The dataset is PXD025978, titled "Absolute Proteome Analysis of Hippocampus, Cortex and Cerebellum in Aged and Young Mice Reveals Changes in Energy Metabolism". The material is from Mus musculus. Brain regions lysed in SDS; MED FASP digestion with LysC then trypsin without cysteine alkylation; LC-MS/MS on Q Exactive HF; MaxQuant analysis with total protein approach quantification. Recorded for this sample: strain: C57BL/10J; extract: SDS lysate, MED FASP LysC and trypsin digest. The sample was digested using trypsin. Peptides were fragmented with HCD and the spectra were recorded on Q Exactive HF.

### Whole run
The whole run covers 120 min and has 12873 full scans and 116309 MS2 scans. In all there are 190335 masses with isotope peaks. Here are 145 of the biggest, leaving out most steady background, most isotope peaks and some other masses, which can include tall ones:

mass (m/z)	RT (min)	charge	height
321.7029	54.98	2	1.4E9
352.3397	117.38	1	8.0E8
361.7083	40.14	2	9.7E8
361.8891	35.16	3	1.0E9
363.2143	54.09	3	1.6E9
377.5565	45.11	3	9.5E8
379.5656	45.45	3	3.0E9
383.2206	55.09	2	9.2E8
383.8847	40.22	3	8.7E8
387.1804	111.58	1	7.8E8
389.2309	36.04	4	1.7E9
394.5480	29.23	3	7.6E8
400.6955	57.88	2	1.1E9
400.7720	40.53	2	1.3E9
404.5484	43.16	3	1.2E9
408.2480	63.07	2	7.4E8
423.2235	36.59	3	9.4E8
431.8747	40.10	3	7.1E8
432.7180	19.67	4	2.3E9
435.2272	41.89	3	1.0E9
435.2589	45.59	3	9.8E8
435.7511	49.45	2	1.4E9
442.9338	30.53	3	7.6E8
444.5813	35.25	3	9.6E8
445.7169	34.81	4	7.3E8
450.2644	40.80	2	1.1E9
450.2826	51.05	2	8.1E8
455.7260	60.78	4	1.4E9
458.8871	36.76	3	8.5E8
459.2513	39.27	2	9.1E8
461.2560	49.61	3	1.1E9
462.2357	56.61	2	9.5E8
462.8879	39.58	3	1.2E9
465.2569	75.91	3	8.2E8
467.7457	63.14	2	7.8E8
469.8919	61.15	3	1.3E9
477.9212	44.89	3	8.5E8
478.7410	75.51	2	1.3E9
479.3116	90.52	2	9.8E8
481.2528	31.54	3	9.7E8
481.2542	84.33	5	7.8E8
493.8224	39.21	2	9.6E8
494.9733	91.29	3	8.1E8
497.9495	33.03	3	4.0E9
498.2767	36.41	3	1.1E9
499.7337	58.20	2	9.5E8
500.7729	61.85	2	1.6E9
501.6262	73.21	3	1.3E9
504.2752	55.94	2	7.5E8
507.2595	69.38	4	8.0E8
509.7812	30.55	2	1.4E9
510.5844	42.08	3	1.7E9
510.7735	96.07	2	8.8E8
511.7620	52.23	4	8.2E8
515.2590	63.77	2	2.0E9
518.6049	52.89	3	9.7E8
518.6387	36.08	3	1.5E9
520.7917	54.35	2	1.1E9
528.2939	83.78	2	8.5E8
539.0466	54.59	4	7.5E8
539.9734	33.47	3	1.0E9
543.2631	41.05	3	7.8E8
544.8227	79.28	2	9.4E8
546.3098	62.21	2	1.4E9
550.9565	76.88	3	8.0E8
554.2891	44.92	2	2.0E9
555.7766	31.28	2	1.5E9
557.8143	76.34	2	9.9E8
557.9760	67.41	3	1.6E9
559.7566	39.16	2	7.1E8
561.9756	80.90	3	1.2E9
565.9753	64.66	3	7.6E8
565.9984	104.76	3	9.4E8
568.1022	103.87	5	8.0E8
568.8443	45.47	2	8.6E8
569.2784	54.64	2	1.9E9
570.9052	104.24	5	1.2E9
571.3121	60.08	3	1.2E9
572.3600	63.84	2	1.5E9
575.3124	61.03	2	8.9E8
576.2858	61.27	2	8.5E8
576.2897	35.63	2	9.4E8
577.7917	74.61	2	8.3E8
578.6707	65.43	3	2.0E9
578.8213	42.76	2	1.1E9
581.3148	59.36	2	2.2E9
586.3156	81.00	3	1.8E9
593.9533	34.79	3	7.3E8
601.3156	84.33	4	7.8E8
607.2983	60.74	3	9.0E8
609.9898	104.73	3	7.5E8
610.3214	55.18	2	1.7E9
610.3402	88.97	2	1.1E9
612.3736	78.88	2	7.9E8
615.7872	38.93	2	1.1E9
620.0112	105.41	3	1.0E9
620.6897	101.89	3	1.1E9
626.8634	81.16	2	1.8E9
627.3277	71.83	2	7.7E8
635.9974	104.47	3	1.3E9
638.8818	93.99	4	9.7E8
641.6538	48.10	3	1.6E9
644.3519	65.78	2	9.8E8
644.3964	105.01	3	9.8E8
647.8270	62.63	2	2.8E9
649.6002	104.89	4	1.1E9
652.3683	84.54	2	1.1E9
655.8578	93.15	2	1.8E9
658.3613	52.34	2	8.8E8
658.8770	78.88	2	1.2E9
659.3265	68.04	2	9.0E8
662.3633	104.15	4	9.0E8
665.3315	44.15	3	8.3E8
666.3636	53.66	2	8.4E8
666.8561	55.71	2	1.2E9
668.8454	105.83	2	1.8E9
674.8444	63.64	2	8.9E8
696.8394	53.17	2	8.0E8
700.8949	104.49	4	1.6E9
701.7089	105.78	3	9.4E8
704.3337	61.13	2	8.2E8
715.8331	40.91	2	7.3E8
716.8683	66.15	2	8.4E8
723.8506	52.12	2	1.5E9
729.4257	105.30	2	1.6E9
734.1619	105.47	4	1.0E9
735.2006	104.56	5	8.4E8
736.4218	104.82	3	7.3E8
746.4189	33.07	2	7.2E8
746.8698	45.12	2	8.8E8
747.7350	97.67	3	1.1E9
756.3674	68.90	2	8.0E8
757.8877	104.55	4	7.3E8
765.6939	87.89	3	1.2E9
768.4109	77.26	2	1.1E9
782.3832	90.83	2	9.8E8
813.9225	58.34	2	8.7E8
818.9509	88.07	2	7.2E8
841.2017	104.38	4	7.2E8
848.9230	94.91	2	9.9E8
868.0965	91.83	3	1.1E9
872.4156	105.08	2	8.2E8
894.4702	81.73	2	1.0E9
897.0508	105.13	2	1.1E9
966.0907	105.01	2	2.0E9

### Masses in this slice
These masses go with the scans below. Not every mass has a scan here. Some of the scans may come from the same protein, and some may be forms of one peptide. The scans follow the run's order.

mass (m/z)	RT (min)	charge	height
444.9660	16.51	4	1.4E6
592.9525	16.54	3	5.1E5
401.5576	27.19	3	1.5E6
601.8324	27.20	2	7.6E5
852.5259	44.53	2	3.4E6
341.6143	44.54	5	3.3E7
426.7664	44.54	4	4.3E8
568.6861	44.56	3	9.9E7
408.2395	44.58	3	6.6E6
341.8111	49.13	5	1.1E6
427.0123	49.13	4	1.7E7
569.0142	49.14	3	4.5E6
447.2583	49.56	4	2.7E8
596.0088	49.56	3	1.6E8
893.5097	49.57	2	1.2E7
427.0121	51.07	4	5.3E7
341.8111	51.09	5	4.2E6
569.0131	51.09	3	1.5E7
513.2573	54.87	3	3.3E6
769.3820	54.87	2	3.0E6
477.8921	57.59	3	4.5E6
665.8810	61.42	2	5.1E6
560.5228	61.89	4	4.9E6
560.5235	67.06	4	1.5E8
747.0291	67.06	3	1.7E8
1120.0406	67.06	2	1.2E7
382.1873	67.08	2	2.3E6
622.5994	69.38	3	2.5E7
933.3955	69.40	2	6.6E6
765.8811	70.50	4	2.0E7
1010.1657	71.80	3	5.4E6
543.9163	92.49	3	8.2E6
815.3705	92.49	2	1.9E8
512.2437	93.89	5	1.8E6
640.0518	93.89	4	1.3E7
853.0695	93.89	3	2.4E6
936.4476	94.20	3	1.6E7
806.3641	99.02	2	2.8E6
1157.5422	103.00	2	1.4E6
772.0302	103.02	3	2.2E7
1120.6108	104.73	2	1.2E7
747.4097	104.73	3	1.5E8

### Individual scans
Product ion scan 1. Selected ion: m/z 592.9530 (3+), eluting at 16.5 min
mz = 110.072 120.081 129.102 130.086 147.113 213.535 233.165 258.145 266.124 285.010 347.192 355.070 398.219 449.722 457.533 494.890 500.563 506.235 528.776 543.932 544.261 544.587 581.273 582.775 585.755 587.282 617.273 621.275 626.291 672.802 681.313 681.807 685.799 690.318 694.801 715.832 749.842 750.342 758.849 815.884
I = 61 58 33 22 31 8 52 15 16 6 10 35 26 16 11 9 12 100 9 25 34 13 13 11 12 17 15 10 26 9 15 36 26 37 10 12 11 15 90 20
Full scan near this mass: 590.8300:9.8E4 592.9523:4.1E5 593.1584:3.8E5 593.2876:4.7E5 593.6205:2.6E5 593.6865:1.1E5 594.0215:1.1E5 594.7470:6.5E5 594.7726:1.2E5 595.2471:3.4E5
Assignments: y(1) = 147.113, y(3) = 347.192, y(7)++ = 449.722, y(10)++ = 626.291, y(11)++ = 690.318, y(12)++ = 758.849, y(12)+++ = 506.235, y(13)+++ = 543.932, b(3) = 398.219, b(9)++ = 582.775, b(11)++ = 715.832, y(1)-H2O = 129.102, y(1)-NH3 = 130.086, y(2)-H2O = 258.145, y(11)-H2O++ = 681.313, y(11)-NH3++ = 681.807, y(12)-H2O++ = 749.842, y(12)-NH3++ = 750.342, a(2) = 233.165, parent-NH3+++ = 587.282, int. HQ = 266.124, Imm-H = 110.072, Imm-F = 120.081
ID: FLHQSHEEREHAEK (firm, 99%)
From: Ferritin heavy chain (Fth1, P09528)

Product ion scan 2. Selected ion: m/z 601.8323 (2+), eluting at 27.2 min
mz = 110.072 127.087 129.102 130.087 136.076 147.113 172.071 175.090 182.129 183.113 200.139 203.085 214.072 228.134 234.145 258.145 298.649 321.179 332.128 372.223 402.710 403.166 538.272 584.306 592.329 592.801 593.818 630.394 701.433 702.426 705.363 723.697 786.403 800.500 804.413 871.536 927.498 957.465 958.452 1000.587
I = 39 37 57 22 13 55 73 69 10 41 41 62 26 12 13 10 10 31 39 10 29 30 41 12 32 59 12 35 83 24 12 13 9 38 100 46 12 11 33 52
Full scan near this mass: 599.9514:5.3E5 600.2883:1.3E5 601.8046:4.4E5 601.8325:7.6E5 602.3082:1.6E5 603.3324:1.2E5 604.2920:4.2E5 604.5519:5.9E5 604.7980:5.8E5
Assignments: y(1) = 147.113, y(6) = 630.394, y(7) = 701.433, y(8) = 800.500, y(9) = 871.536, y(10) = 1000.587, b(2) = 203.085, b(3) = 332.128, b(4) = 403.166, y(1)-H2O = 129.102, y(1)-NH3 = 130.087, a(2) = 175.090
ID: AMEAVAAQGKVK (firm, 99%)
From: Phosphoglycerate mutase 1 (Pgam1, Q9DBJ1)

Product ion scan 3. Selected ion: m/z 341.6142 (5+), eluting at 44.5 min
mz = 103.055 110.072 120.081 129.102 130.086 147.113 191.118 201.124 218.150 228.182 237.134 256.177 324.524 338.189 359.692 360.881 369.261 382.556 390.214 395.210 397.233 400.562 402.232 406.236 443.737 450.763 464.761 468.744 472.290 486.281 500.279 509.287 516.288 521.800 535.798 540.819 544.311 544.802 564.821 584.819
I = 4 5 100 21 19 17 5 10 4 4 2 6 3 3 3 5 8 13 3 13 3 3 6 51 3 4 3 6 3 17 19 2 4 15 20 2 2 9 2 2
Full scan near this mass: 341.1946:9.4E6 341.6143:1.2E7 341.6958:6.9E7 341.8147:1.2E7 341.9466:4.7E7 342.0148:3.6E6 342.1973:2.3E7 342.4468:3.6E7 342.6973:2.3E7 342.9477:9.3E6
Assignments: y(1) = 147.113, y(9)++ = 472.290, y(10)++ = 540.819, y(10)+++ = 360.881, b(2) = 256.177, b(3) = 369.261, y(1)-H2O = 129.102, y(1)-NH3 = 130.086, b(2)-NH3++ = 120.081, a(2) = 228.182, Imm-H = 110.072
ID: RVLIAAHGNSLRGIVK (good, 90%)
From: Phosphoglycerate mutase 1 (Pgam1, Q9DBJ1) (or a close relative)

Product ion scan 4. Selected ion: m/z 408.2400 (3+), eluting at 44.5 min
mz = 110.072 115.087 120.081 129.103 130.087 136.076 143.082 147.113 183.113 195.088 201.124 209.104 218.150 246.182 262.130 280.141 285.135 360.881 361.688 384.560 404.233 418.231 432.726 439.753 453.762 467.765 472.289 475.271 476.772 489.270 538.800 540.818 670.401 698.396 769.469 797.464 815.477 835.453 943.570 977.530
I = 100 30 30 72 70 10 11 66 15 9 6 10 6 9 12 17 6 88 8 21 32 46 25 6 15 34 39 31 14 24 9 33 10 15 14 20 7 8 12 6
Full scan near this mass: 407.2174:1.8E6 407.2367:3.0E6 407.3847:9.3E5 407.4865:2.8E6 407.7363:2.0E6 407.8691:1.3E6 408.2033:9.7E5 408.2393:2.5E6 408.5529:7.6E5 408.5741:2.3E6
Relative to scan 3, this peptide measures about 481.34 Da lighter. Recurring here: scan 3's y(1), y(9)++, y(10)++ and y(10)+++.
Assignments: y(1) = 147.113, y(2) = 246.182, y(9) = 943.570, y(9)++ = 472.289, y(10)++ = 540.818, y(10)+++ = 360.881, y(11)+++ = 384.560, b(2) = 143.082, b(3) = 280.141, b(9)++ = 432.726, b(10) = 977.530, b(10)++ = 489.270, b(11)++ = 538.800, y(1)-H2O = 129.103, y(1)-NH3 = 130.087, b(3)-H2O = 262.130, a(2) = 115.087, int. SL-H2O = 183.113, int. HG = 195.088, int. SL = 201.124, int. AH = 209.104, Imm-H = 110.072
ID: AAHGNSLRGIVK (fair, 80%)
From: Phosphoglycerate mutase 1 (Pgam1, Q9DBJ1) (or a close relative), if the peptide is right

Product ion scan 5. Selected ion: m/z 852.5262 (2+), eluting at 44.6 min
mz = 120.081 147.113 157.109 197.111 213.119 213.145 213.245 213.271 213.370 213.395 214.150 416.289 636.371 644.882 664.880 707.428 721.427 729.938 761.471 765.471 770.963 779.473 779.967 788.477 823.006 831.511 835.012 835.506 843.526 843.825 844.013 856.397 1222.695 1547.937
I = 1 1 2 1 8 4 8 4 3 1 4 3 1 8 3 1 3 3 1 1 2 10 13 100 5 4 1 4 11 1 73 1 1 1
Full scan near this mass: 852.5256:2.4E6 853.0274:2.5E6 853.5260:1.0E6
Assignments: y(1) = 147.113, y(4) = 416.289, y(12) = 1222.695, y(15) = 1547.937, b(7) = 761.471, b(12)++ = 644.882, b(14)++ = 729.938, b(15)++ = 779.473, y(15)-H2O++ = 765.471, b(12)-NH3++ = 636.371, b(13)-NH3++ = 664.880, b(14)-NH3++ = 721.427, b(15)-NH3++ = 770.963, parent-H2O++ = 843.526, parent-NH3++ = 844.013, b(15)++ 13C = 779.967
ID: RVLIAAHGNSLRGIVK (good, 90%)
From: Phosphoglycerate mutase 1 (Pgam1, Q9DBJ1) (or a close relative)

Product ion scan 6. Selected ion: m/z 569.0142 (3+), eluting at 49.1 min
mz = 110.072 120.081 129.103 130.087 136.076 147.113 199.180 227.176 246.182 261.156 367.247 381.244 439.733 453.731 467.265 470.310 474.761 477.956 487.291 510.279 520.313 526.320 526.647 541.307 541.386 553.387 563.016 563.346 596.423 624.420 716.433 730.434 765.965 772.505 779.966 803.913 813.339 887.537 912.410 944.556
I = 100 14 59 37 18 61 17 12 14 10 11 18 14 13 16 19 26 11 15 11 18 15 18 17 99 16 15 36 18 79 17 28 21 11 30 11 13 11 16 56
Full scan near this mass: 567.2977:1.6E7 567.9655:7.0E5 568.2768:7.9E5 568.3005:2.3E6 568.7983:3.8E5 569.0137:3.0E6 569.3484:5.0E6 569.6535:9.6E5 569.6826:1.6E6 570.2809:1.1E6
Relative to scan 5, the neutral mass is about 0.98 Da heavier. Shared peaks include scan 5's y(1). Shifted by that mass, divided by the ion's charge: that scan's b(14)++ to 730.434, b(15)++ to 779.966.
Assignments: y(1) = 147.113, y(2) = 246.182, y(7) = 772.505, y(8) = 887.537, y(9) = 944.556, y(10)++ = 541.307, b(5) = 553.387, b(6) = 624.420, b(7)++ = 381.244, b(9)++ = 467.265, b(14)++ = 730.434, b(15)++ = 779.966, y(1)-H2O = 129.103, y(1)-NH3 = 130.087, y(14)-H2O++ = 716.433, y(15)-H2O++ = 765.965, b(2)-NH3++ = 120.081, a(6) = 596.423, parent-H2O+++ = 563.016, parent-NH3+++ = 563.346, int. LI-CO = 199.180, int. LI = 227.176, Imm-H = 110.072
ID: RVLIAAHGN[Deamidated]SLRGIVK (good, 90%)
From: Phosphoglycerate mutase 1 (Pgam1, Q9DBJ1) (or a close relative)

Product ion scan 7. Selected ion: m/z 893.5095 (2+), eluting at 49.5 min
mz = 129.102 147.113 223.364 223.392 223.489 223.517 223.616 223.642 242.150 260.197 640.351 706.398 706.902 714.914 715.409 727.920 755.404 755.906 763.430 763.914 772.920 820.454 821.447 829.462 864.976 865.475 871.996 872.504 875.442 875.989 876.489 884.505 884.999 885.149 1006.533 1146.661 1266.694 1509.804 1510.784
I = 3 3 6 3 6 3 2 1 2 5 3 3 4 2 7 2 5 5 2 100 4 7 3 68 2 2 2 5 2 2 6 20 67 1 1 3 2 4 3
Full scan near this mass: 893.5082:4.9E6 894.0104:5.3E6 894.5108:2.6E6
Assignments: y(1) = 147.113, y(2) = 260.197, y(6) = 763.430, y(10) = 1146.661, b(2) = 242.150, b(5) = 640.351, b(12)++ = 706.398, b(13)++ = 763.914, b(14)++ = 820.454, y(1)-H2O = 129.102, y(12)-H2O++ = 706.902, b(11)-NH3 = 1266.694, b(13)-NH3 = 1509.804, b(13)-NH3++ = 755.404, parent-H2O++ = 884.505, parent-NH3++ = 884.999, b(13)-NH3++ 13C = 755.906
ID: LQNQRGGRIFLQDIK (good, 90%)
From: Ferritin heavy chain (Fth1, P09528)

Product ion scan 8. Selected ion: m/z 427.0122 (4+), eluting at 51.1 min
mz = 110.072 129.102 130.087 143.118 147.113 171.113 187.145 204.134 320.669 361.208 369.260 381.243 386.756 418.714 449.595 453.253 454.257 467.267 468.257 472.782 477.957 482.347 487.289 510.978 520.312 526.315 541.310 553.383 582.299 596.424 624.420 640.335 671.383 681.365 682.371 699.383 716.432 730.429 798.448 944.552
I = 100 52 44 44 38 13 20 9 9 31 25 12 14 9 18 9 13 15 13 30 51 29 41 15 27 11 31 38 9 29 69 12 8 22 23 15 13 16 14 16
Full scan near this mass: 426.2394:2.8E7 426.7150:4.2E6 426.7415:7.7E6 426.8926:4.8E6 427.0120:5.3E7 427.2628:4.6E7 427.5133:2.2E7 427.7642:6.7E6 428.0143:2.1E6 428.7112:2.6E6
Same neutral mass as scan 6, in a different charge state, but 2 min later. Recurring here: scan 6's b(5), b(6), b(7)++, b(9)++, b(14)++, y(1), y(9) and y(10)++.
Assignments: y(1) = 147.113, y(7)++ = 386.756, y(9) = 944.552, y(9)++ = 472.782, y(10)++ = 541.310, y(10)+++ = 361.208, b(3) = 369.260, b(4) = 482.347, b(5) = 553.383, b(6) = 624.420, b(7)++ = 381.243, b(9)++ = 467.267, b(13)+++ = 449.595, b(14)++ = 730.429, b(14)+++ = 487.289, b(15)+++ = 520.312, y(1)-H2O = 129.102, y(1)-NH3 = 130.087, y(14)-H2O++ = 716.432, a(6) = 596.424, int. GI-CO = 143.118, int. GI = 171.113, Imm-H = 110.072
ID: RVLIAAHGN[Deamidated]SLRGIVK (firm, 98%)
From: Phosphoglycerate mutase 1 (Pgam1, Q9DBJ1) (or a close relative)

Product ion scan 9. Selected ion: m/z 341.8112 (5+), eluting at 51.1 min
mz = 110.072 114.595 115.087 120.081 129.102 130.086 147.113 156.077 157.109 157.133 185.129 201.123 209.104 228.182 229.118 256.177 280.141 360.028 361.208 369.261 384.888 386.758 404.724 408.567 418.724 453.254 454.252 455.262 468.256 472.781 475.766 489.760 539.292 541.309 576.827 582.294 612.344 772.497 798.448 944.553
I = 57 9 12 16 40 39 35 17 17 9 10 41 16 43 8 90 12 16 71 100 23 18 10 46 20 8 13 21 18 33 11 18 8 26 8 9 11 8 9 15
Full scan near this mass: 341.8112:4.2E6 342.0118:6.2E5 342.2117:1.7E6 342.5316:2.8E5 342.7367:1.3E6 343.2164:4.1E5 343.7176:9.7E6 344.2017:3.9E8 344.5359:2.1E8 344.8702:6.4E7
The same neutral mass as scan 8, in a different charge state and at about the same time. Shared peaks include that scan's b(3), y(1), y(7)++, y(9), y(9)++, y(10)++ and y(10)+++.
Assignments: y(1) = 147.113, y(7) = 772.497, y(7)++ = 386.758, y(9) = 944.553, y(9)++ = 472.781, y(10)++ = 541.309, y(10)+++ = 361.208, y(11)++ = 576.827, y(11)+++ = 384.888, y(12)++ = 612.344, y(12)+++ = 408.567, b(2) = 256.177, b(3) = 369.261, y(1)-H2O = 129.102, y(1)-NH3 = 130.086, b(2)-NH3++ = 120.081, a(2) = 228.182, int. IA-CO = 157.133, int. IA = 185.129, int. SL = 201.123, int. AH = 209.104, int. AAH = 280.141, Imm-H = 110.072
ID: RVLIAAHGN[Deamidated]SLRGIVK (good, 95%)
From: Phosphoglycerate mutase 1 (Pgam1, Q9DBJ1) (or a close relative)

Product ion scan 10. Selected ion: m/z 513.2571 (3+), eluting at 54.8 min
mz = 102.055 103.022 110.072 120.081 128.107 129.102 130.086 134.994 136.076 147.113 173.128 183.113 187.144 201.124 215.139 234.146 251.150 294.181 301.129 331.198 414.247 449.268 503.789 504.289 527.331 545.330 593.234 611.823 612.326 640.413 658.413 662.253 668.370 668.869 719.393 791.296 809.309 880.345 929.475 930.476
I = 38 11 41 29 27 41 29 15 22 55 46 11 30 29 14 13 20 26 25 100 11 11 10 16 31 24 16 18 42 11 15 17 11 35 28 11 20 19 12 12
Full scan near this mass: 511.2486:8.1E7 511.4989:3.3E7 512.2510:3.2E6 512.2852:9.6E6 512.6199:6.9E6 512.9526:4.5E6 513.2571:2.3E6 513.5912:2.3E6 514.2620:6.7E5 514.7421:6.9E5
Assignments: y(1) = 147.113, y(2) = 234.146, y(3) = 331.198, y(5) = 545.330, y(6) = 658.413, b(2) = 301.129, b(4) = 593.234, b(6) = 809.309, b(7) = 880.345, y(1)-H2O = 129.102, y(1)-NH3 = 130.086, b(5)-H2O = 662.253, b(6)-H2O = 791.296, int. LT-CO = 187.144, int. LT = 215.139, Imm-E = 102.055, Imm-H = 110.072, Imm-Y = 136.076
ID: HYYESEALTIPSK (firm, 99%)
From: Corticosteroid-binding globulin (Serpina6, Q06770)

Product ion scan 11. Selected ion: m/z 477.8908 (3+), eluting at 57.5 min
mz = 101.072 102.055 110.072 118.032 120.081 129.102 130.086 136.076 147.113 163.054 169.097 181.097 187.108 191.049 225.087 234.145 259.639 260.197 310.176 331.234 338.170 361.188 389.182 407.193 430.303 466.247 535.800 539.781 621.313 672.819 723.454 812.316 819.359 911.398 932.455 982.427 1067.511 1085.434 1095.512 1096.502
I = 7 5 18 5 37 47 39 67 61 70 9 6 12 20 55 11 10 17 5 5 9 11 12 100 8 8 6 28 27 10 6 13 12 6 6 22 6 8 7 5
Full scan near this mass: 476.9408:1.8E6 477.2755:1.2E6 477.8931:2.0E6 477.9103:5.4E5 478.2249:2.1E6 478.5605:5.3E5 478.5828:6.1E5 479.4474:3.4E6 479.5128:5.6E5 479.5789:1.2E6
Assignments: y(1) = 147.113, y(2) = 260.197, y(3) = 331.234, y(4) = 430.303, y(8)++ = 466.247, y(9)++ = 539.781, y(10)++ = 621.313, y(11)++ = 672.819, b(2) = 191.049, y(1)-H2O = 129.102, y(1)-NH3 = 130.086, a(2) = 163.054, Imm-F = 120.081, Imm-Y = 136.076
ID: SCYFDRDDVALK (firm, 99%)
From: Ferritin heavy chain (Fth1, P09528)

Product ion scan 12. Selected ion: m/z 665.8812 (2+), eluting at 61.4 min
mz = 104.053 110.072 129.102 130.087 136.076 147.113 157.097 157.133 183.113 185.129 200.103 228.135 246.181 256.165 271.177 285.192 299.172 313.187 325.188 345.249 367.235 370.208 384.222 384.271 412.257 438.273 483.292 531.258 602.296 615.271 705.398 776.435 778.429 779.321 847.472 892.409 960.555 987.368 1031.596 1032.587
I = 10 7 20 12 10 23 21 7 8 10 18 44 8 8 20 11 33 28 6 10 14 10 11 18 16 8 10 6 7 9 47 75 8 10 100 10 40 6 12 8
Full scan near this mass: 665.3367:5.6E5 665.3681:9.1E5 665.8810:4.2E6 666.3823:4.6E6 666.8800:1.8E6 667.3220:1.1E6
Assignments: y(1) = 147.113, y(2) = 246.181, b(5) = 531.258, y(1)-H2O = 129.102, y(1)-NH3 = 130.087, b(2)-NH3 = 183.113, Imm-M = 104.053
ID: KAMEAVAAQGKVK (good, 90%)
From: Phosphoglycerate mutase 1 (Pgam1, Q9DBJ1)

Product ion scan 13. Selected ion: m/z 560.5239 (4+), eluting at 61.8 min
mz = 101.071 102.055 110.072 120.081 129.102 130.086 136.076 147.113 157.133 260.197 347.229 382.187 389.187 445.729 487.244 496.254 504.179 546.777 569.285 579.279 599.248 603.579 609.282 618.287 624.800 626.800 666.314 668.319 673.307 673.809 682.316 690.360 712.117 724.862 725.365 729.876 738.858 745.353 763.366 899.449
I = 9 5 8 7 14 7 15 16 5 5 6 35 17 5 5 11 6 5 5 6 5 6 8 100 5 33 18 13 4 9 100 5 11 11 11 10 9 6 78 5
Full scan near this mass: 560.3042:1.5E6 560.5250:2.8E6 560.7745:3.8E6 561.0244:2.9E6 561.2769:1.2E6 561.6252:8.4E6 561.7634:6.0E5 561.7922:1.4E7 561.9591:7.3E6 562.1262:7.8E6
Assignments: y(1) = 147.113, y(2) = 260.197, y(3) = 347.229, y(5) = 579.279, y(6) = 666.314, y(7) = 763.366, y(7)++ = 382.187, b(6)++ = 389.187, b(7)++ = 445.729, b(8)++ = 496.254, b(10)++ = 618.287, b(11)++ = 682.316, b(12)++ = 738.858, y(1)-H2O = 129.102, y(1)-NH3 = 130.086, y(7)-H2O = 745.353, b(8)-H2O++ = 487.244, b(10)-H2O++ = 609.282, b(11)-H2O++ = 673.307, b(11)-NH3++ = 673.809, int. PSCES = 504.179, Imm-Q = 101.071, Imm-E = 102.055, Imm-Y = 136.076
ID: DRRYADLTEDQLPSCESLK (firm, 99%)
From: Phosphoglycerate mutase 1 (Pgam1, Q9DBJ1)

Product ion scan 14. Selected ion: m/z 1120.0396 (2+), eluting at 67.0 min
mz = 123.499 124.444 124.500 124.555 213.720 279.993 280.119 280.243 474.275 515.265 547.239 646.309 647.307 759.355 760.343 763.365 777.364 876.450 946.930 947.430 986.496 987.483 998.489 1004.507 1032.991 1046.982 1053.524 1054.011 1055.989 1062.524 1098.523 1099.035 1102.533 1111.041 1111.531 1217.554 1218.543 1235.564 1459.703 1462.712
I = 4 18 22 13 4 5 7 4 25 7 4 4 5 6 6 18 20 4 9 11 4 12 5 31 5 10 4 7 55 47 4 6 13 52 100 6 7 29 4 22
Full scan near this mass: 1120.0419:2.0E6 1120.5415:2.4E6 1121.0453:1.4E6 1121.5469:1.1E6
Assignments: y(7) = 763.365, y(8) = 876.450, y(9) = 1004.507, y(13) = 1462.712, y(18)++ = 1062.524, b(6) = 777.364, b(10) = 1235.564, b(16)++ = 946.930, b(18)++ = 1046.982, y(9)-H2O = 986.496, y(9)-NH3 = 987.483, y(18)-H2O++ = 1053.524, y(18)-NH3++ = 1054.011, b(6)-H2O = 759.355, b(6)-NH3 = 760.343, b(9)-H2O = 1102.533, b(10)-H2O = 1217.554, b(10)-NH3 = 1218.543, parent-H2O++ = 1111.041, parent-NH3++ = 1111.531, b(16)++ 13C = 947.430
ID: DRRYADLTEDQLPSCESLK (good, 90%)
From: Phosphoglycerate mutase 1 (Pgam1, Q9DBJ1)

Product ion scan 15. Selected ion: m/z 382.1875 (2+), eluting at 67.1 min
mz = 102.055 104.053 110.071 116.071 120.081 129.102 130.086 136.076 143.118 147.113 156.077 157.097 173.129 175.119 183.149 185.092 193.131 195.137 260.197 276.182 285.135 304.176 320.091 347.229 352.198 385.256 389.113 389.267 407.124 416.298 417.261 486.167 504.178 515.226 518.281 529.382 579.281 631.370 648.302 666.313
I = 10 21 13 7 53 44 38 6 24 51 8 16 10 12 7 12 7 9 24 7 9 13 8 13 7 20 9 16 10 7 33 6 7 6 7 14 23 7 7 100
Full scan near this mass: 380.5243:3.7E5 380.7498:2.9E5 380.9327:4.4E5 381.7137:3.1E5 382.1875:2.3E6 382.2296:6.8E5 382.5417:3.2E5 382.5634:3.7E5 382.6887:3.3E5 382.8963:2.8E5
Relative to scan 13, the neutral mass is about 1475.71 Da lighter. The peaks in common include that scan's y(1), y(2), y(3), y(5) and y(6).
Assignments: y(1) = 147.113, y(2) = 260.197, y(3) = 347.229, y(5) = 579.281, y(6) = 666.313, b(2) = 185.092, b(5) = 504.178, y(1)-H2O = 129.102, y(1)-NH3 = 130.086, y(6)-H2O = 648.302, b(5)-H2O = 486.167, a(2) = 157.097, int. SCE = 320.091, int. SCES = 407.124, Imm-E = 102.055
ID: PSCESLK (firm, 98%)
From: Phosphoglycerate mutase 1 (Pgam1, Q9DBJ1)

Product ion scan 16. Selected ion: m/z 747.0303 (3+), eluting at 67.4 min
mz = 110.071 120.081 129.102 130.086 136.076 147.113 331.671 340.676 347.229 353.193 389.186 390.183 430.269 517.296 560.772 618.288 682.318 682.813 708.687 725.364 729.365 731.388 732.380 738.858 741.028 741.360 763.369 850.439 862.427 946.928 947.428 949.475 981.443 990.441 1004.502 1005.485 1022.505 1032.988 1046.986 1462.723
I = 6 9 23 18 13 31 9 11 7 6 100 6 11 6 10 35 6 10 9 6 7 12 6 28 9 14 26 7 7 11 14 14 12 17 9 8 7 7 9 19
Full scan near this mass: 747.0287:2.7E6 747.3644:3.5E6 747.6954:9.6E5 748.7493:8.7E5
The same neutral mass as scan 13, in a different charge state, but 6 min later. Recurring here: that scan's b(6)++, b(10)++, b(11)++, b(12)++, y(1), y(3) and y(7).
Assignments: y(1) = 147.113, y(3) = 347.229, y(7) = 763.369, y(9) = 1004.502, y(13) = 1462.723, y(18)+++ = 708.687, b(5)++ = 331.671, b(6)++ = 389.186, b(9)++ = 560.772, b(10)++ = 618.288, b(11)++ = 682.318, b(12)++ = 738.858, b(16)++ = 946.928, b(17)++ = 990.441, b(18)++ = 1046.986, y(1)-H2O = 129.102, y(1)-NH3 = 130.086, b(17)-H2O++ = 981.443, parent-H2O+++ = 741.028, parent-NH3+++ = 741.360, Imm-Y = 136.076, b(16)++ 13C = 947.428
ID: DRRYADLTEDQLPSCESLK (firm, 99%)
From: Phosphoglycerate mutase 1 (Pgam1, Q9DBJ1)

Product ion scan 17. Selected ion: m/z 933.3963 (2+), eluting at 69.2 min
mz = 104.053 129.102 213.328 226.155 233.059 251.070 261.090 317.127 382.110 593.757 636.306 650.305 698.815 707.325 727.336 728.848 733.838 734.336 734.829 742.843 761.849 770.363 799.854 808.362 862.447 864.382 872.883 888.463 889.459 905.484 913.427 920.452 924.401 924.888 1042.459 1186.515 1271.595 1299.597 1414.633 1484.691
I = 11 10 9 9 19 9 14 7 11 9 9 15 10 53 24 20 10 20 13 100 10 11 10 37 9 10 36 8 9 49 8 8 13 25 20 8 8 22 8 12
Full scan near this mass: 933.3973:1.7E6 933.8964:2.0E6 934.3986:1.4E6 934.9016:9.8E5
Assignments: y(2) = 251.070, y(3) = 382.110, b(2) = 226.155, b(6) = 727.336, b(8) = 1042.459, b(10) = 1186.515, b(10)++ = 593.757, b(11) = 1299.597, b(11)++ = 650.305, b(12)++ = 707.325, b(13)++ = 742.843, b(14)++ = 808.362, b(15)++ = 872.883, y(2)-H2O = 233.059, b(12)-NH3++ = 698.815, b(13)-H2O++ = 733.838, b(13)-NH3++ = 734.336, b(14)-NH3++ = 799.854, a(11) = 1271.595, parent-NH3++ = 924.888, int. ME = 261.090, int. NAM = 317.127, Imm-M = 104.053
ID: KPDRDDWESGLNAMEC (firm, 99%)
From: Ferritin heavy chain (Fth1, P09528)

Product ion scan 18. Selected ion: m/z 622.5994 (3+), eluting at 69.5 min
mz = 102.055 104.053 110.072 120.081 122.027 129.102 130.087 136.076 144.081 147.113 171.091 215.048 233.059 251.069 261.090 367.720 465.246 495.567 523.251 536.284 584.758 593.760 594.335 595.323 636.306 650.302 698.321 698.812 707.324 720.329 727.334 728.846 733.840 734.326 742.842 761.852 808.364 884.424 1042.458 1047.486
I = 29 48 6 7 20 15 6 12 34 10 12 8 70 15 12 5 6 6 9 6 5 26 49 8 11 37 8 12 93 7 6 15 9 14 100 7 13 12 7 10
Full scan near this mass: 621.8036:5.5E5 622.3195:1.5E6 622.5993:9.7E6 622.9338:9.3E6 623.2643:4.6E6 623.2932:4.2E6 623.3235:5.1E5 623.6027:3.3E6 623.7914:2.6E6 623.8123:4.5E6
Same neutral mass as scan 17, in a different charge state and at about the same time. Shared peaks include that scan's b(6), b(8), b(10)++, b(11)++, b(12)++, b(13)++, b(14)++ and y(2).
Assignments: y(1) = 122.027, y(2) = 251.069, b(6) = 727.334, b(8) = 1042.458, b(10)++ = 593.760, b(11)++ = 650.302, b(12)++ = 707.324, b(13)++ = 742.842, b(14)++ = 808.364, y(2)-H2O = 233.059, b(10)-H2O++ = 584.758, b(12)-H2O++ = 698.321, b(12)-NH3++ = 698.812, b(13)-H2O++ = 733.840, b(13)-NH3++ = 734.326, int. ME = 261.090, Imm-E = 102.055, Imm-M = 104.053
ID: KPDRDDWESGLNAMEC (firm, 99%)
From: Ferritin heavy chain (Fth1, P09528)

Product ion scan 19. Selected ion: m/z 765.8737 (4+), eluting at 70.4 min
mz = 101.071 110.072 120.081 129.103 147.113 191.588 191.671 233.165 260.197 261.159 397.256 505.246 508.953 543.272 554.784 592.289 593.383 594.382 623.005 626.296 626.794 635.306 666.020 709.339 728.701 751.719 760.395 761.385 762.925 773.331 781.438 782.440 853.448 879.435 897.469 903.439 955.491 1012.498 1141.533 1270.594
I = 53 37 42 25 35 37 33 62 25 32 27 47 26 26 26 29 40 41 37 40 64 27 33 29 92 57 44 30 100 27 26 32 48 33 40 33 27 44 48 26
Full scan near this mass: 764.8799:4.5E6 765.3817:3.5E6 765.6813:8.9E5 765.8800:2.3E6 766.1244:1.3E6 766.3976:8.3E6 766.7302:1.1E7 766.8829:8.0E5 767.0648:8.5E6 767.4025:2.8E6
Assignments: y(1) = 147.113, y(8) = 955.491, b(7)++ = 505.246, b(8)++ = 554.784, b(13)+++ = 543.272, y(1)-H2O = 129.103, Imm-H = 110.072, Imm-F = 120.081
ID: IW[Dioxidation]RRSYDVPPPPMEPDHPFYSNISK (speculative, 35%)
From: Phosphoglycerate mutase 1 (Pgam1, Q9DBJ1), if the peptide is right

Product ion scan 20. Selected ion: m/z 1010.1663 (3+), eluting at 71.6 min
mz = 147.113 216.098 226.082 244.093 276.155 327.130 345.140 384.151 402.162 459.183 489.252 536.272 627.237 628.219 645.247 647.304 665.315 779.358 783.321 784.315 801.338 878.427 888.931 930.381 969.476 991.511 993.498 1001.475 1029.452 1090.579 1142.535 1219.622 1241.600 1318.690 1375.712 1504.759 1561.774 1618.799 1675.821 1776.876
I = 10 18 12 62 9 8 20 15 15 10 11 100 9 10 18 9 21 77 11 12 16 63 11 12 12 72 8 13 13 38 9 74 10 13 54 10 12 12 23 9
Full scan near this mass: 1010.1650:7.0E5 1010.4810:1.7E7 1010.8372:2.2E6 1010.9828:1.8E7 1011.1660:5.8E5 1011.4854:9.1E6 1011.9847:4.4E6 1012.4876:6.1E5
Assignments: y(1) = 147.113, b(7)++ = 489.252
ID: IWRRSYDVPPPPMEPDHPFYSNISK (tentative, 60%)
From: Phosphoglycerate mutase 1 (Pgam1, Q9DBJ1), if the peptide is right
Further peaks fit a co-eluting peptide: NETGGGEGVEVLVNEPYEK, charge 2, m/z 1010.48; its peaks: b(2) = 244.093, y(2) = 276.155, b(3) = 345.140, b(4) = 402.162, b(5) = 459.183, y(4) = 536.272, b(7) = 645.247, y(5) = 665.315, y(6) = 779.358, b(9) = 801.338, y(7) = 878.427, b(10) = 930.381, y(8) = 991.511, b(11) = 1029.452, y(9) = 1090.579, b(12) = 1142.535, y(10) = 1219.622, b(13) = 1241.600, y(11) = 1318.690, y(12) = 1375.712, y(13) = 1504.759, y(14) = 1561.774, y(15) = 1618.799, y(16) = 1675.821, y(17) = 1776.876

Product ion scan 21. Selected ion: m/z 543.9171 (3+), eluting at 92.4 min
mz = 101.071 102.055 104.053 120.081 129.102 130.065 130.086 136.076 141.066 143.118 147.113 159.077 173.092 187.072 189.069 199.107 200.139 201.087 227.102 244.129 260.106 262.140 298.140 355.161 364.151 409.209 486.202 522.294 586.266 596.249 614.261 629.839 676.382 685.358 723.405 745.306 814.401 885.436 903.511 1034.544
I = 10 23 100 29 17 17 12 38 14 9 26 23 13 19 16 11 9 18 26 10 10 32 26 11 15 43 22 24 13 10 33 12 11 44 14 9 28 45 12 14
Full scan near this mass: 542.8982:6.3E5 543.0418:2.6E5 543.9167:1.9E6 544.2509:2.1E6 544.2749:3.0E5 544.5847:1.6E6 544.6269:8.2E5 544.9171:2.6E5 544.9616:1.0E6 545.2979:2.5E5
Assignments: y(1) = 147.113, y(2) = 262.140, y(3) = 409.209, y(4) = 522.294, y(5) = 685.358, y(6) = 814.401, y(7) = 885.436, b(2) = 189.069, b(3) = 260.106, b(5) = 486.202, b(7) = 614.261, b(8) = 745.306, y(1)-H2O = 129.102, y(1)-NH3 = 130.086, y(2)-H2O = 244.129, b(7)-H2O = 596.249, a(7) = 586.266, int. EA-CO = 173.092, int. PE-CO = 199.107, int. EA = 201.087, int. PE = 227.102, int. APE = 298.140, int. GAPE = 355.161, int. AEY = 364.151, Imm-E = 102.055, Imm-M = 104.053, Imm-F = 120.081, Imm-Y = 136.076
ID: MGAPEAGMAEYLFDK (firm, 99%)
From: Ferritin heavy chain (Fth1, P09528)

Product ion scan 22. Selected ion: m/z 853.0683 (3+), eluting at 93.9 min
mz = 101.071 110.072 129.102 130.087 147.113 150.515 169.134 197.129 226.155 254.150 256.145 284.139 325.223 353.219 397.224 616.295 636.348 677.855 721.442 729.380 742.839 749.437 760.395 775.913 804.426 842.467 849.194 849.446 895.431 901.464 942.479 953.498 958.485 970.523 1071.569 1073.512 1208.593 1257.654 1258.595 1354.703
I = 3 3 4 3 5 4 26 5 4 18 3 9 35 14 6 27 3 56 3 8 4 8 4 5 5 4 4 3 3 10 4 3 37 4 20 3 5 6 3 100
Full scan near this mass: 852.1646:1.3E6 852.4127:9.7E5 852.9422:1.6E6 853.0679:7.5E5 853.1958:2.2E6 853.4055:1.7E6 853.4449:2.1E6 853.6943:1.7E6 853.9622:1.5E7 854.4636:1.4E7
Relative to scan 17, the neutral mass is about 691.41 Da heavier. Recurring here: that scan's b(2) and b(13)++. Shifted by that mass: that scan's y(2) to 942.479 (y(8) here), y(3) to 1073.512 (y(9) here).
Assignments: y(1) = 147.113, y(8) = 942.479, y(9) = 1073.512, y(11) = 1258.595, b(2) = 226.155, b(13)++ = 742.839, y(1)-H2O = 129.102, y(1)-NH3 = 130.087, Imm-H = 110.072
ID: KPDRDDWESGLNAMECALHLEK (tentative, 60%)
From: Ferritin heavy chain (Fth1, P09528), if the peptide is right
Further peaks fit a co-eluting peptide: VGPVPWLGPQTDEAIK, charge 2, m/z 853.96; its peaks: b(3) = 254.150, b(4) = 353.219, b(6) = 636.348, b(7) = 749.437, y(8) = 901.464, y(9) = 958.485, y(10) = 1071.569, y(11) = 1257.654, y(12) = 1354.703

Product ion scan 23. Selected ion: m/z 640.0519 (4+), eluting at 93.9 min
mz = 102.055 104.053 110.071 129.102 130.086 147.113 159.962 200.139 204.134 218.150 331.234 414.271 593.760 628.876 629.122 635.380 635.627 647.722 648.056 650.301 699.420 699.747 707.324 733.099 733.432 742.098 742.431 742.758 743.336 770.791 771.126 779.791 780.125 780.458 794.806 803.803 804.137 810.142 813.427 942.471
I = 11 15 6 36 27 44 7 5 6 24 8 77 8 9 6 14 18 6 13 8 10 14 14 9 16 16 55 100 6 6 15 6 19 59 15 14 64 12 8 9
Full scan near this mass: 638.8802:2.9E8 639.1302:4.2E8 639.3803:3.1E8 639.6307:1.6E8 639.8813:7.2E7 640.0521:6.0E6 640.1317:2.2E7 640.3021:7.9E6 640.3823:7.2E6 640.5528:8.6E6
Relative to scan 17, the neutral mass is about 691.40 Da heavier. The peaks in common include scan 17's b(10)++, b(11)++ and b(12)++. Shifted by that mass: scan 17's y(2) to 942.471 (y(8) here).
Assignments: y(1) = 147.113, y(7) = 813.427, y(8) = 942.471, b(10)++ = 593.760, b(11)++ = 650.301, b(12)++ = 707.324, y(1)-H2O = 129.102, y(1)-NH3 = 130.086, Imm-E = 102.055, Imm-M = 104.053, Imm-H = 110.071
ID: KPDRDDWESGLNAMECALHLEK (good, 90%)
From: Ferritin heavy chain (Fth1, P09528)

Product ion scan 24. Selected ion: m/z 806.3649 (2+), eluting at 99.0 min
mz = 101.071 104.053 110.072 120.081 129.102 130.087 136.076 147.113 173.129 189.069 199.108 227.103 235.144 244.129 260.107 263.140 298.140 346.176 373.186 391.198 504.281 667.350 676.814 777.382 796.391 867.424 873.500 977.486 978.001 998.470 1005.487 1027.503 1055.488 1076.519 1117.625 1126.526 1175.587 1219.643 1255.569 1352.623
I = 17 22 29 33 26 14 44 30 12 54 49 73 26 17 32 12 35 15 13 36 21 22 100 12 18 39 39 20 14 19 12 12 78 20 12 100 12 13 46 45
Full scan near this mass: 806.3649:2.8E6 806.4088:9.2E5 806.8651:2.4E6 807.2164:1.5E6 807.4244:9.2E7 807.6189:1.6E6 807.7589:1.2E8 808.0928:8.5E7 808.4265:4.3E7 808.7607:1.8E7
Relative to scan 21, this peptide measures about 18.01 Da lighter. The peaks in common include that scan's b(2), b(3) and y(1). Moved by the same mass: that scan's y(2) to 244.129, y(3) to 391.198, y(4) to 504.281, y(5) to 667.350, y(6) to 796.391.
Assignments: y(1) = 147.113, y(2) = 244.129, y(3) = 391.198, y(4) = 504.281, y(5) = 667.350, y(6) = 796.391, y(7) = 867.424, y(8) = 998.470, y(9) = 1055.488, y(10) = 1126.526, y(11) = 1255.569, y(12) = 1352.623, y(12)++ = 676.814, b(2) = 189.069, b(3) = 260.107, y(1)-H2O = 129.102, y(1)-NH3 = 130.087, y(2)-NH3 = 227.103, y(3)-H2O = 373.186, int. APE = 298.140, Imm-M = 104.053, Imm-F = 120.081, Imm-Y = 136.076
ID: MGAPEAGMAEYLFD[Dehydrated]K (good, 90%)
From: Ferritin heavy chain (Fth1, P09528)

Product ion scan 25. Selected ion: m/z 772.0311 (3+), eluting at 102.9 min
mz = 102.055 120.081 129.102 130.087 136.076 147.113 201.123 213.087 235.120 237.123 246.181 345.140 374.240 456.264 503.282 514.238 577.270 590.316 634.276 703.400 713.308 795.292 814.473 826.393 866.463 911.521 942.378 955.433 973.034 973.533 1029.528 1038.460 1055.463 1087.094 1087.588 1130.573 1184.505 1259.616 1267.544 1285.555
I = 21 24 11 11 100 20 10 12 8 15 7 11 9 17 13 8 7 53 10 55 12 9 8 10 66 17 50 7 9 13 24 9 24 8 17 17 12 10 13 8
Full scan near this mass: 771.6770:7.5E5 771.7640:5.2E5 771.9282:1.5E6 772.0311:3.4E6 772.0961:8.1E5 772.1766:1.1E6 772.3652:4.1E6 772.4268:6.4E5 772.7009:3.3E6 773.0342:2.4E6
Assignments: y(1) = 147.113, y(2) = 246.181, y(3) = 374.240, y(4) = 503.282, y(5) = 590.316, y(6) = 703.400, y(7) = 866.463, y(8) = 1029.528, y(9) = 1130.573, y(10) = 1259.616, b(5) = 577.270, b(8) = 942.378, b(9) = 1055.463, b(10) = 1184.505, b(11) = 1285.555, y(1)-H2O = 129.102, y(1)-NH3 = 130.087, b(11)-H2O = 1267.544, b(11)-H2O++ = 634.276, int. LS = 201.123, int. DP = 213.087, int. PH = 235.120, int. SEQ = 345.140, int. PHLCDF = 713.308, Imm-E = 102.055, Imm-F = 120.081, Imm-Y = 136.076
ID: NDPHLCDFIETYYLSEQVK (firm, 99%)
From: Ferritin heavy chain (Fth1, P09528)

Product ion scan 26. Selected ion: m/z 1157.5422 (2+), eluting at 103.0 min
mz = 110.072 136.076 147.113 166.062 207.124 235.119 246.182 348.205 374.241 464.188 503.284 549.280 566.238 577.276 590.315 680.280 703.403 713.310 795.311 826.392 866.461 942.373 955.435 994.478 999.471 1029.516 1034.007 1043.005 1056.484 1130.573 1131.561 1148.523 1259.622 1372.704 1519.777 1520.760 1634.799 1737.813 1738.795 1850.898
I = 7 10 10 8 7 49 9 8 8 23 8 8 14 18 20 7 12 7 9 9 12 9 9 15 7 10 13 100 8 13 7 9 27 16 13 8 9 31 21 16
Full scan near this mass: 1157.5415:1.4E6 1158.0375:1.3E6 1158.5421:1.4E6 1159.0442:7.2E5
Same neutral mass as scan 25, in a different charge state and at about the same time. The peaks in common include that scan's y(3), y(4), y(5), y(6), y(7), y(8), y(9) and y(10).
Assignments: y(1) = 147.113, y(2) = 246.182, y(3) = 374.241, y(4) = 503.284, y(5) = 590.315, y(6) = 703.403, y(7) = 866.461, y(8) = 1029.516, y(9) = 1130.573, y(10) = 1259.622, y(11) = 1372.704, y(12) = 1519.777, y(13) = 1634.799, y(14) = 1737.813, y(15) = 1850.898, y(16)++ = 994.478, y(17)++ = 1043.005, b(4) = 464.188, b(5) = 577.276, b(6) = 680.280, b(7) = 795.311, b(8) = 942.373, y(17)-H2O++ = 1034.007, a(5) = 549.280, parent-H2O++ = 1148.523, int. PH-CO = 207.124, int. PH = 235.119, int. PHL = 348.205, int. PHLCD = 566.238, int. PHLCDF = 713.310, Imm-H = 110.072, Imm-Y = 136.076
ID: NDPHLCDFIETYYLSEQVK (firm, 99%)
From: Ferritin heavy chain (Fth1, P09528)

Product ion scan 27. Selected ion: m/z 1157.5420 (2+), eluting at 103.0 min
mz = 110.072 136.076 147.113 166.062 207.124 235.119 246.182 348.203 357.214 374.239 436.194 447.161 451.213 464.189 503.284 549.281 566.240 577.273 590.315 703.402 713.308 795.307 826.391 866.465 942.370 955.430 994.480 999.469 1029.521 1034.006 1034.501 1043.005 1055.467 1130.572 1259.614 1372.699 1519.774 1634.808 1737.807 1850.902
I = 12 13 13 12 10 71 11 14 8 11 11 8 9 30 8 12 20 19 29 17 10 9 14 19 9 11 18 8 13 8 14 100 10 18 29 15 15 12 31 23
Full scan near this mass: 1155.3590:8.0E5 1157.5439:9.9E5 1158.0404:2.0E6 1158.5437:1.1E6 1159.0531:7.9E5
The same precursor as scan 26 and at about the same time. The peaks in common include that scan's y(10), y(11), y(12), y(13), y(14), y(15), y(16)++ and y(17)++.
Assignments: y(1) = 147.113, y(2) = 246.182, y(3) = 374.239, y(4) = 503.284, y(5) = 590.315, y(6) = 703.402, y(7) = 866.465, y(8) = 1029.521, y(9) = 1130.572, y(10) = 1259.614, y(11) = 1372.699, y(12) = 1519.774, y(13) = 1634.808, y(14) = 1737.807, y(15) = 1850.902, y(16)++ = 994.480, y(17)++ = 1043.005, b(4) = 464.189, b(5) = 577.273, b(7) = 795.307, b(8) = 942.370, b(9) = 1055.467, y(3)-NH3 = 357.214, y(17)-H2O++ = 1034.006, y(17)-NH3++ = 1034.501, b(4)-NH3 = 447.161, a(4) = 436.194, a(5) = 549.281, int. PH-CO = 207.124, int. PH = 235.119, int. PHL = 348.203, int. PHLC = 451.213, int. PHLCD = 566.240, int. PHLCDF = 713.308, Imm-H = 110.072, Imm-Y = 136.076
ID: NDPHLCDFIETYYLSEQVK (firm, 99%)
From: Ferritin heavy chain (Fth1, P09528)

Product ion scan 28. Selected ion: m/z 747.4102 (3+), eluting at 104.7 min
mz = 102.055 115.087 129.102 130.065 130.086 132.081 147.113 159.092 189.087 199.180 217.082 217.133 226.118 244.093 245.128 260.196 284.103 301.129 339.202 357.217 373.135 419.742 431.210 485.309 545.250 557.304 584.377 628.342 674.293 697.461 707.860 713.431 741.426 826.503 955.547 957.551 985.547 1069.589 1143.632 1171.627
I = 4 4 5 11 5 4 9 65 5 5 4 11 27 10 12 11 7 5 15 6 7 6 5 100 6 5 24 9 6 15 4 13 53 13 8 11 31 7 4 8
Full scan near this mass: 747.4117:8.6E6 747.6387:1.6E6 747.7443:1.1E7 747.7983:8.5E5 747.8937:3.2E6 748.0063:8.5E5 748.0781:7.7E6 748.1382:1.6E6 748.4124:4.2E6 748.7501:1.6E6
Assignments: y(1) = 147.113, y(2) = 260.196, y(4) = 485.309, y(5) = 584.377, y(6) = 697.461, y(7) = 826.503, y(8) = 955.547, y(9) = 1069.589, b(2) = 217.082, b(5) = 557.304, b(6) = 628.342, b(7) = 741.426, b(8)++ = 419.742, b(9) = 985.547, b(10) = 1171.627, b(12)++ = 707.860, y(1)-H2O = 129.102, y(1)-NH3 = 130.086, a(2) = 189.087, a(7) = 713.431, a(9) = 957.551, a(10) = 1143.632, int. PF-CO = 217.133, int. PQ = 226.118, int. NE = 244.093, int. PF = 245.128, int. WN = 301.129, int. PQI = 339.202, int. NEE = 373.135, int. PFW = 431.210, int. PFWN = 545.250, int. PFWNE = 674.293, Imm-E = 102.055, Imm-W = 159.092
ID: DTIARALPFWNEEIVPQIK (firm, 99%)
From: Phosphoglycerate mutase 1 (Pgam1, Q9DBJ1)

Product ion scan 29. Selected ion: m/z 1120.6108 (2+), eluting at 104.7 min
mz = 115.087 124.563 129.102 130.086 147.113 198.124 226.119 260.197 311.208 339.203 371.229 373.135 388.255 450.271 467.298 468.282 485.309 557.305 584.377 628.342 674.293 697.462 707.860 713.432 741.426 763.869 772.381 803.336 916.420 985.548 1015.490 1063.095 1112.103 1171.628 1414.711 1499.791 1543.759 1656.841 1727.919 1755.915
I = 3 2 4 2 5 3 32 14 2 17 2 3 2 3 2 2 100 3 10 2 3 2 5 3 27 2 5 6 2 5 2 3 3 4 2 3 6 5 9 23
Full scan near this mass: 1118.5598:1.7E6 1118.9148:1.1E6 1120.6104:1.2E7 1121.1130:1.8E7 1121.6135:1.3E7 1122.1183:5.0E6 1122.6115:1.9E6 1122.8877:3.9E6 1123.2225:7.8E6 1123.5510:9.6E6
Same neutral mass as scan 28, in a different charge state and at about the same time. Recurring here: that scan's b(9), b(10), b(12)++, y(1), y(2), y(4), y(5) and y(6).
Assignments: y(1) = 147.113, y(2) = 260.197, y(3) = 388.255, y(4) = 485.309, y(5) = 584.377, y(6) = 697.462, y(12) = 1499.791, y(18)++ = 1063.095, b(5) = 557.305, b(6) = 628.342, b(7) = 741.426, b(9) = 985.548, b(10) = 1171.628, b(12) = 1414.711, b(12)++ = 707.860, b(13) = 1543.759, b(13)++ = 772.381, b(14) = 1656.841, b(15) = 1755.915, y(1)-H2O = 129.102, y(1)-NH3 = 130.086, y(3)-NH3 = 371.229, y(4)-H2O = 467.298, y(4)-NH3 = 468.282, b(13)-NH3++ = 763.869, a(7) = 713.432, a(15) = 1727.919, parent-NH3++ = 1112.103, int. PQ-CO = 198.124, int. PQ = 226.119, int. PQI = 339.203, int. NEE = 373.135, int. PFWNE = 674.293, int. PFWNEE = 803.336
ID: DTIARALPFWNEEIVPQIK (firm, 99%)
From: Phosphoglycerate mutase 1 (Pgam1, Q9DBJ1)

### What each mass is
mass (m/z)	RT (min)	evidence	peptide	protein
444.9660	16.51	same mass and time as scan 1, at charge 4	FLHQSHEEREHAEK	Fth1
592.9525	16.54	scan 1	FLHQSHEEREHAEK	Fth1
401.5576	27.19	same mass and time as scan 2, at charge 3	AMEAVAAQGKVK	Pgam1
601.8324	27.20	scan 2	AMEAVAAQGKVK	Pgam1
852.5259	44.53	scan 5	RVLIAAHGNSLRGIVK	Pgam1 (or a close relative)
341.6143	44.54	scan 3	RVLIAAHGNSLRGIVK	Pgam1 (or a close relative)
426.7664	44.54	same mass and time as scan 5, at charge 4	RVLIAAHGNSLRGIVK	Pgam1 (or a close relative)
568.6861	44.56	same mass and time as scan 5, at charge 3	RVLIAAHGNSLRGIVK	Pgam1 (or a close relative)
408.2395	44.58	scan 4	AAHGNSLRGIVK (uncertain)	Pgam1 (or a close relative), if the peptide is right
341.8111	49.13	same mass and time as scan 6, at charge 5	RVLIAAHGN[Deamidated]SLRGIVK	Pgam1 (or a close relative)
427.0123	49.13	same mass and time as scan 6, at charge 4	RVLIAAHGN[Deamidated]SLRGIVK	Pgam1 (or a close relative)
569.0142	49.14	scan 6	RVLIAAHGN[Deamidated]SLRGIVK	Pgam1 (or a close relative)
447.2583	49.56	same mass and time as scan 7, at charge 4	LQNQRGGRIFLQDIK	Fth1
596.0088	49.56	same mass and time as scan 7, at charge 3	LQNQRGGRIFLQDIK	Fth1
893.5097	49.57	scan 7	LQNQRGGRIFLQDIK	Fth1
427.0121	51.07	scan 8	RVLIAAHGN[Deamidated]SLRGIVK	Pgam1 (or a close relative)
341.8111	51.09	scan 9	RVLIAAHGN[Deamidated]SLRGIVK	Pgam1 (or a close relative)
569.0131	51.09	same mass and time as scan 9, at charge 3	RVLIAAHGN[Deamidated]SLRGIVK	Pgam1 (or a close relative)
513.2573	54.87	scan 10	HYYESEALTIPSK	Serpina6
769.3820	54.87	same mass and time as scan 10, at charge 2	HYYESEALTIPSK	Serpina6
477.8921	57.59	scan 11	SCYFDRDDVALK	Fth1
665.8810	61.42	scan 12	KAMEAVAAQGKVK	Pgam1
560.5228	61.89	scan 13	DRRYADLTEDQLPSCESLK	Pgam1
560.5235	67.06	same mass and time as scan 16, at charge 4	DRRYADLTEDQLPSCESLK	Pgam1
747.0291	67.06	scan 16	DRRYADLTEDQLPSCESLK	Pgam1
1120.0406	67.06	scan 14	DRRYADLTEDQLPSCESLK	Pgam1
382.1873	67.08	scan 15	PSCESLK	Pgam1
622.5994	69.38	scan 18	KPDRDDWESGLNAMEC	Fth1
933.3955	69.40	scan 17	KPDRDDWESGLNAMEC	Fth1
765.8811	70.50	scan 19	IW[Dioxidation]RRSYDVPPPPMEPDHPFYSNISK (only a guess)	Pgam1, if the peptide is right
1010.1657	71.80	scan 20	IWRRSYDVPPPPMEPDHPFYSNISK (uncertain)	Pgam1, if the peptide is right
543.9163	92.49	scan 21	MGAPEAGMAEYLFDK	Fth1
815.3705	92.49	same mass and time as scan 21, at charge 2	MGAPEAGMAEYLFDK	Fth1
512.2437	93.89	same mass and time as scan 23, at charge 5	KPDRDDWESGLNAMECALHLEK	Fth1
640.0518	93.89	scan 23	KPDRDDWESGLNAMECALHLEK	Fth1
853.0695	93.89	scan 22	KPDRDDWESGLNAMECALHLEK (uncertain)	Fth1, if the peptide is right
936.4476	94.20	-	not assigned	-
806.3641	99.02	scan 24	MGAPEAGMAEYLFD[Dehydrated]K	Fth1
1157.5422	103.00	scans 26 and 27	NDPHLCDFIETYYLSEQVK	Fth1
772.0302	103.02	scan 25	NDPHLCDFIETYYLSEQVK	Fth1
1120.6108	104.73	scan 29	DTIARALPFWNEEIVPQIK	Pgam1
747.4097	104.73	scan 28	DTIARALPFWNEEIVPQIK	Pgam1

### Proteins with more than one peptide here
- Scans 1, 7, 11, 17, 18, 21, 23, 24, 25, 26 and 27: 7 peptides of Ferritin heavy chain (Fth1, P09528). These scans cover residues 39-50, 56-69, 73-109, 126-144 and 159-173 of its 182 residues. Scan 22 may belong here too.
- Scans 2, 3, 5, 6, 8, 9, 12, 13, 14, 15, 16, 28 and 29: 6 peptides of Phosphoglycerate mutase 1 (Pgam1, Q9DBJ1). These scans cover residues 139-176, 180-195 and 241-253 of its 254 residues. 1 of the peptides could also come from a close relative. Scans 4, 19 and 20 may belong here too.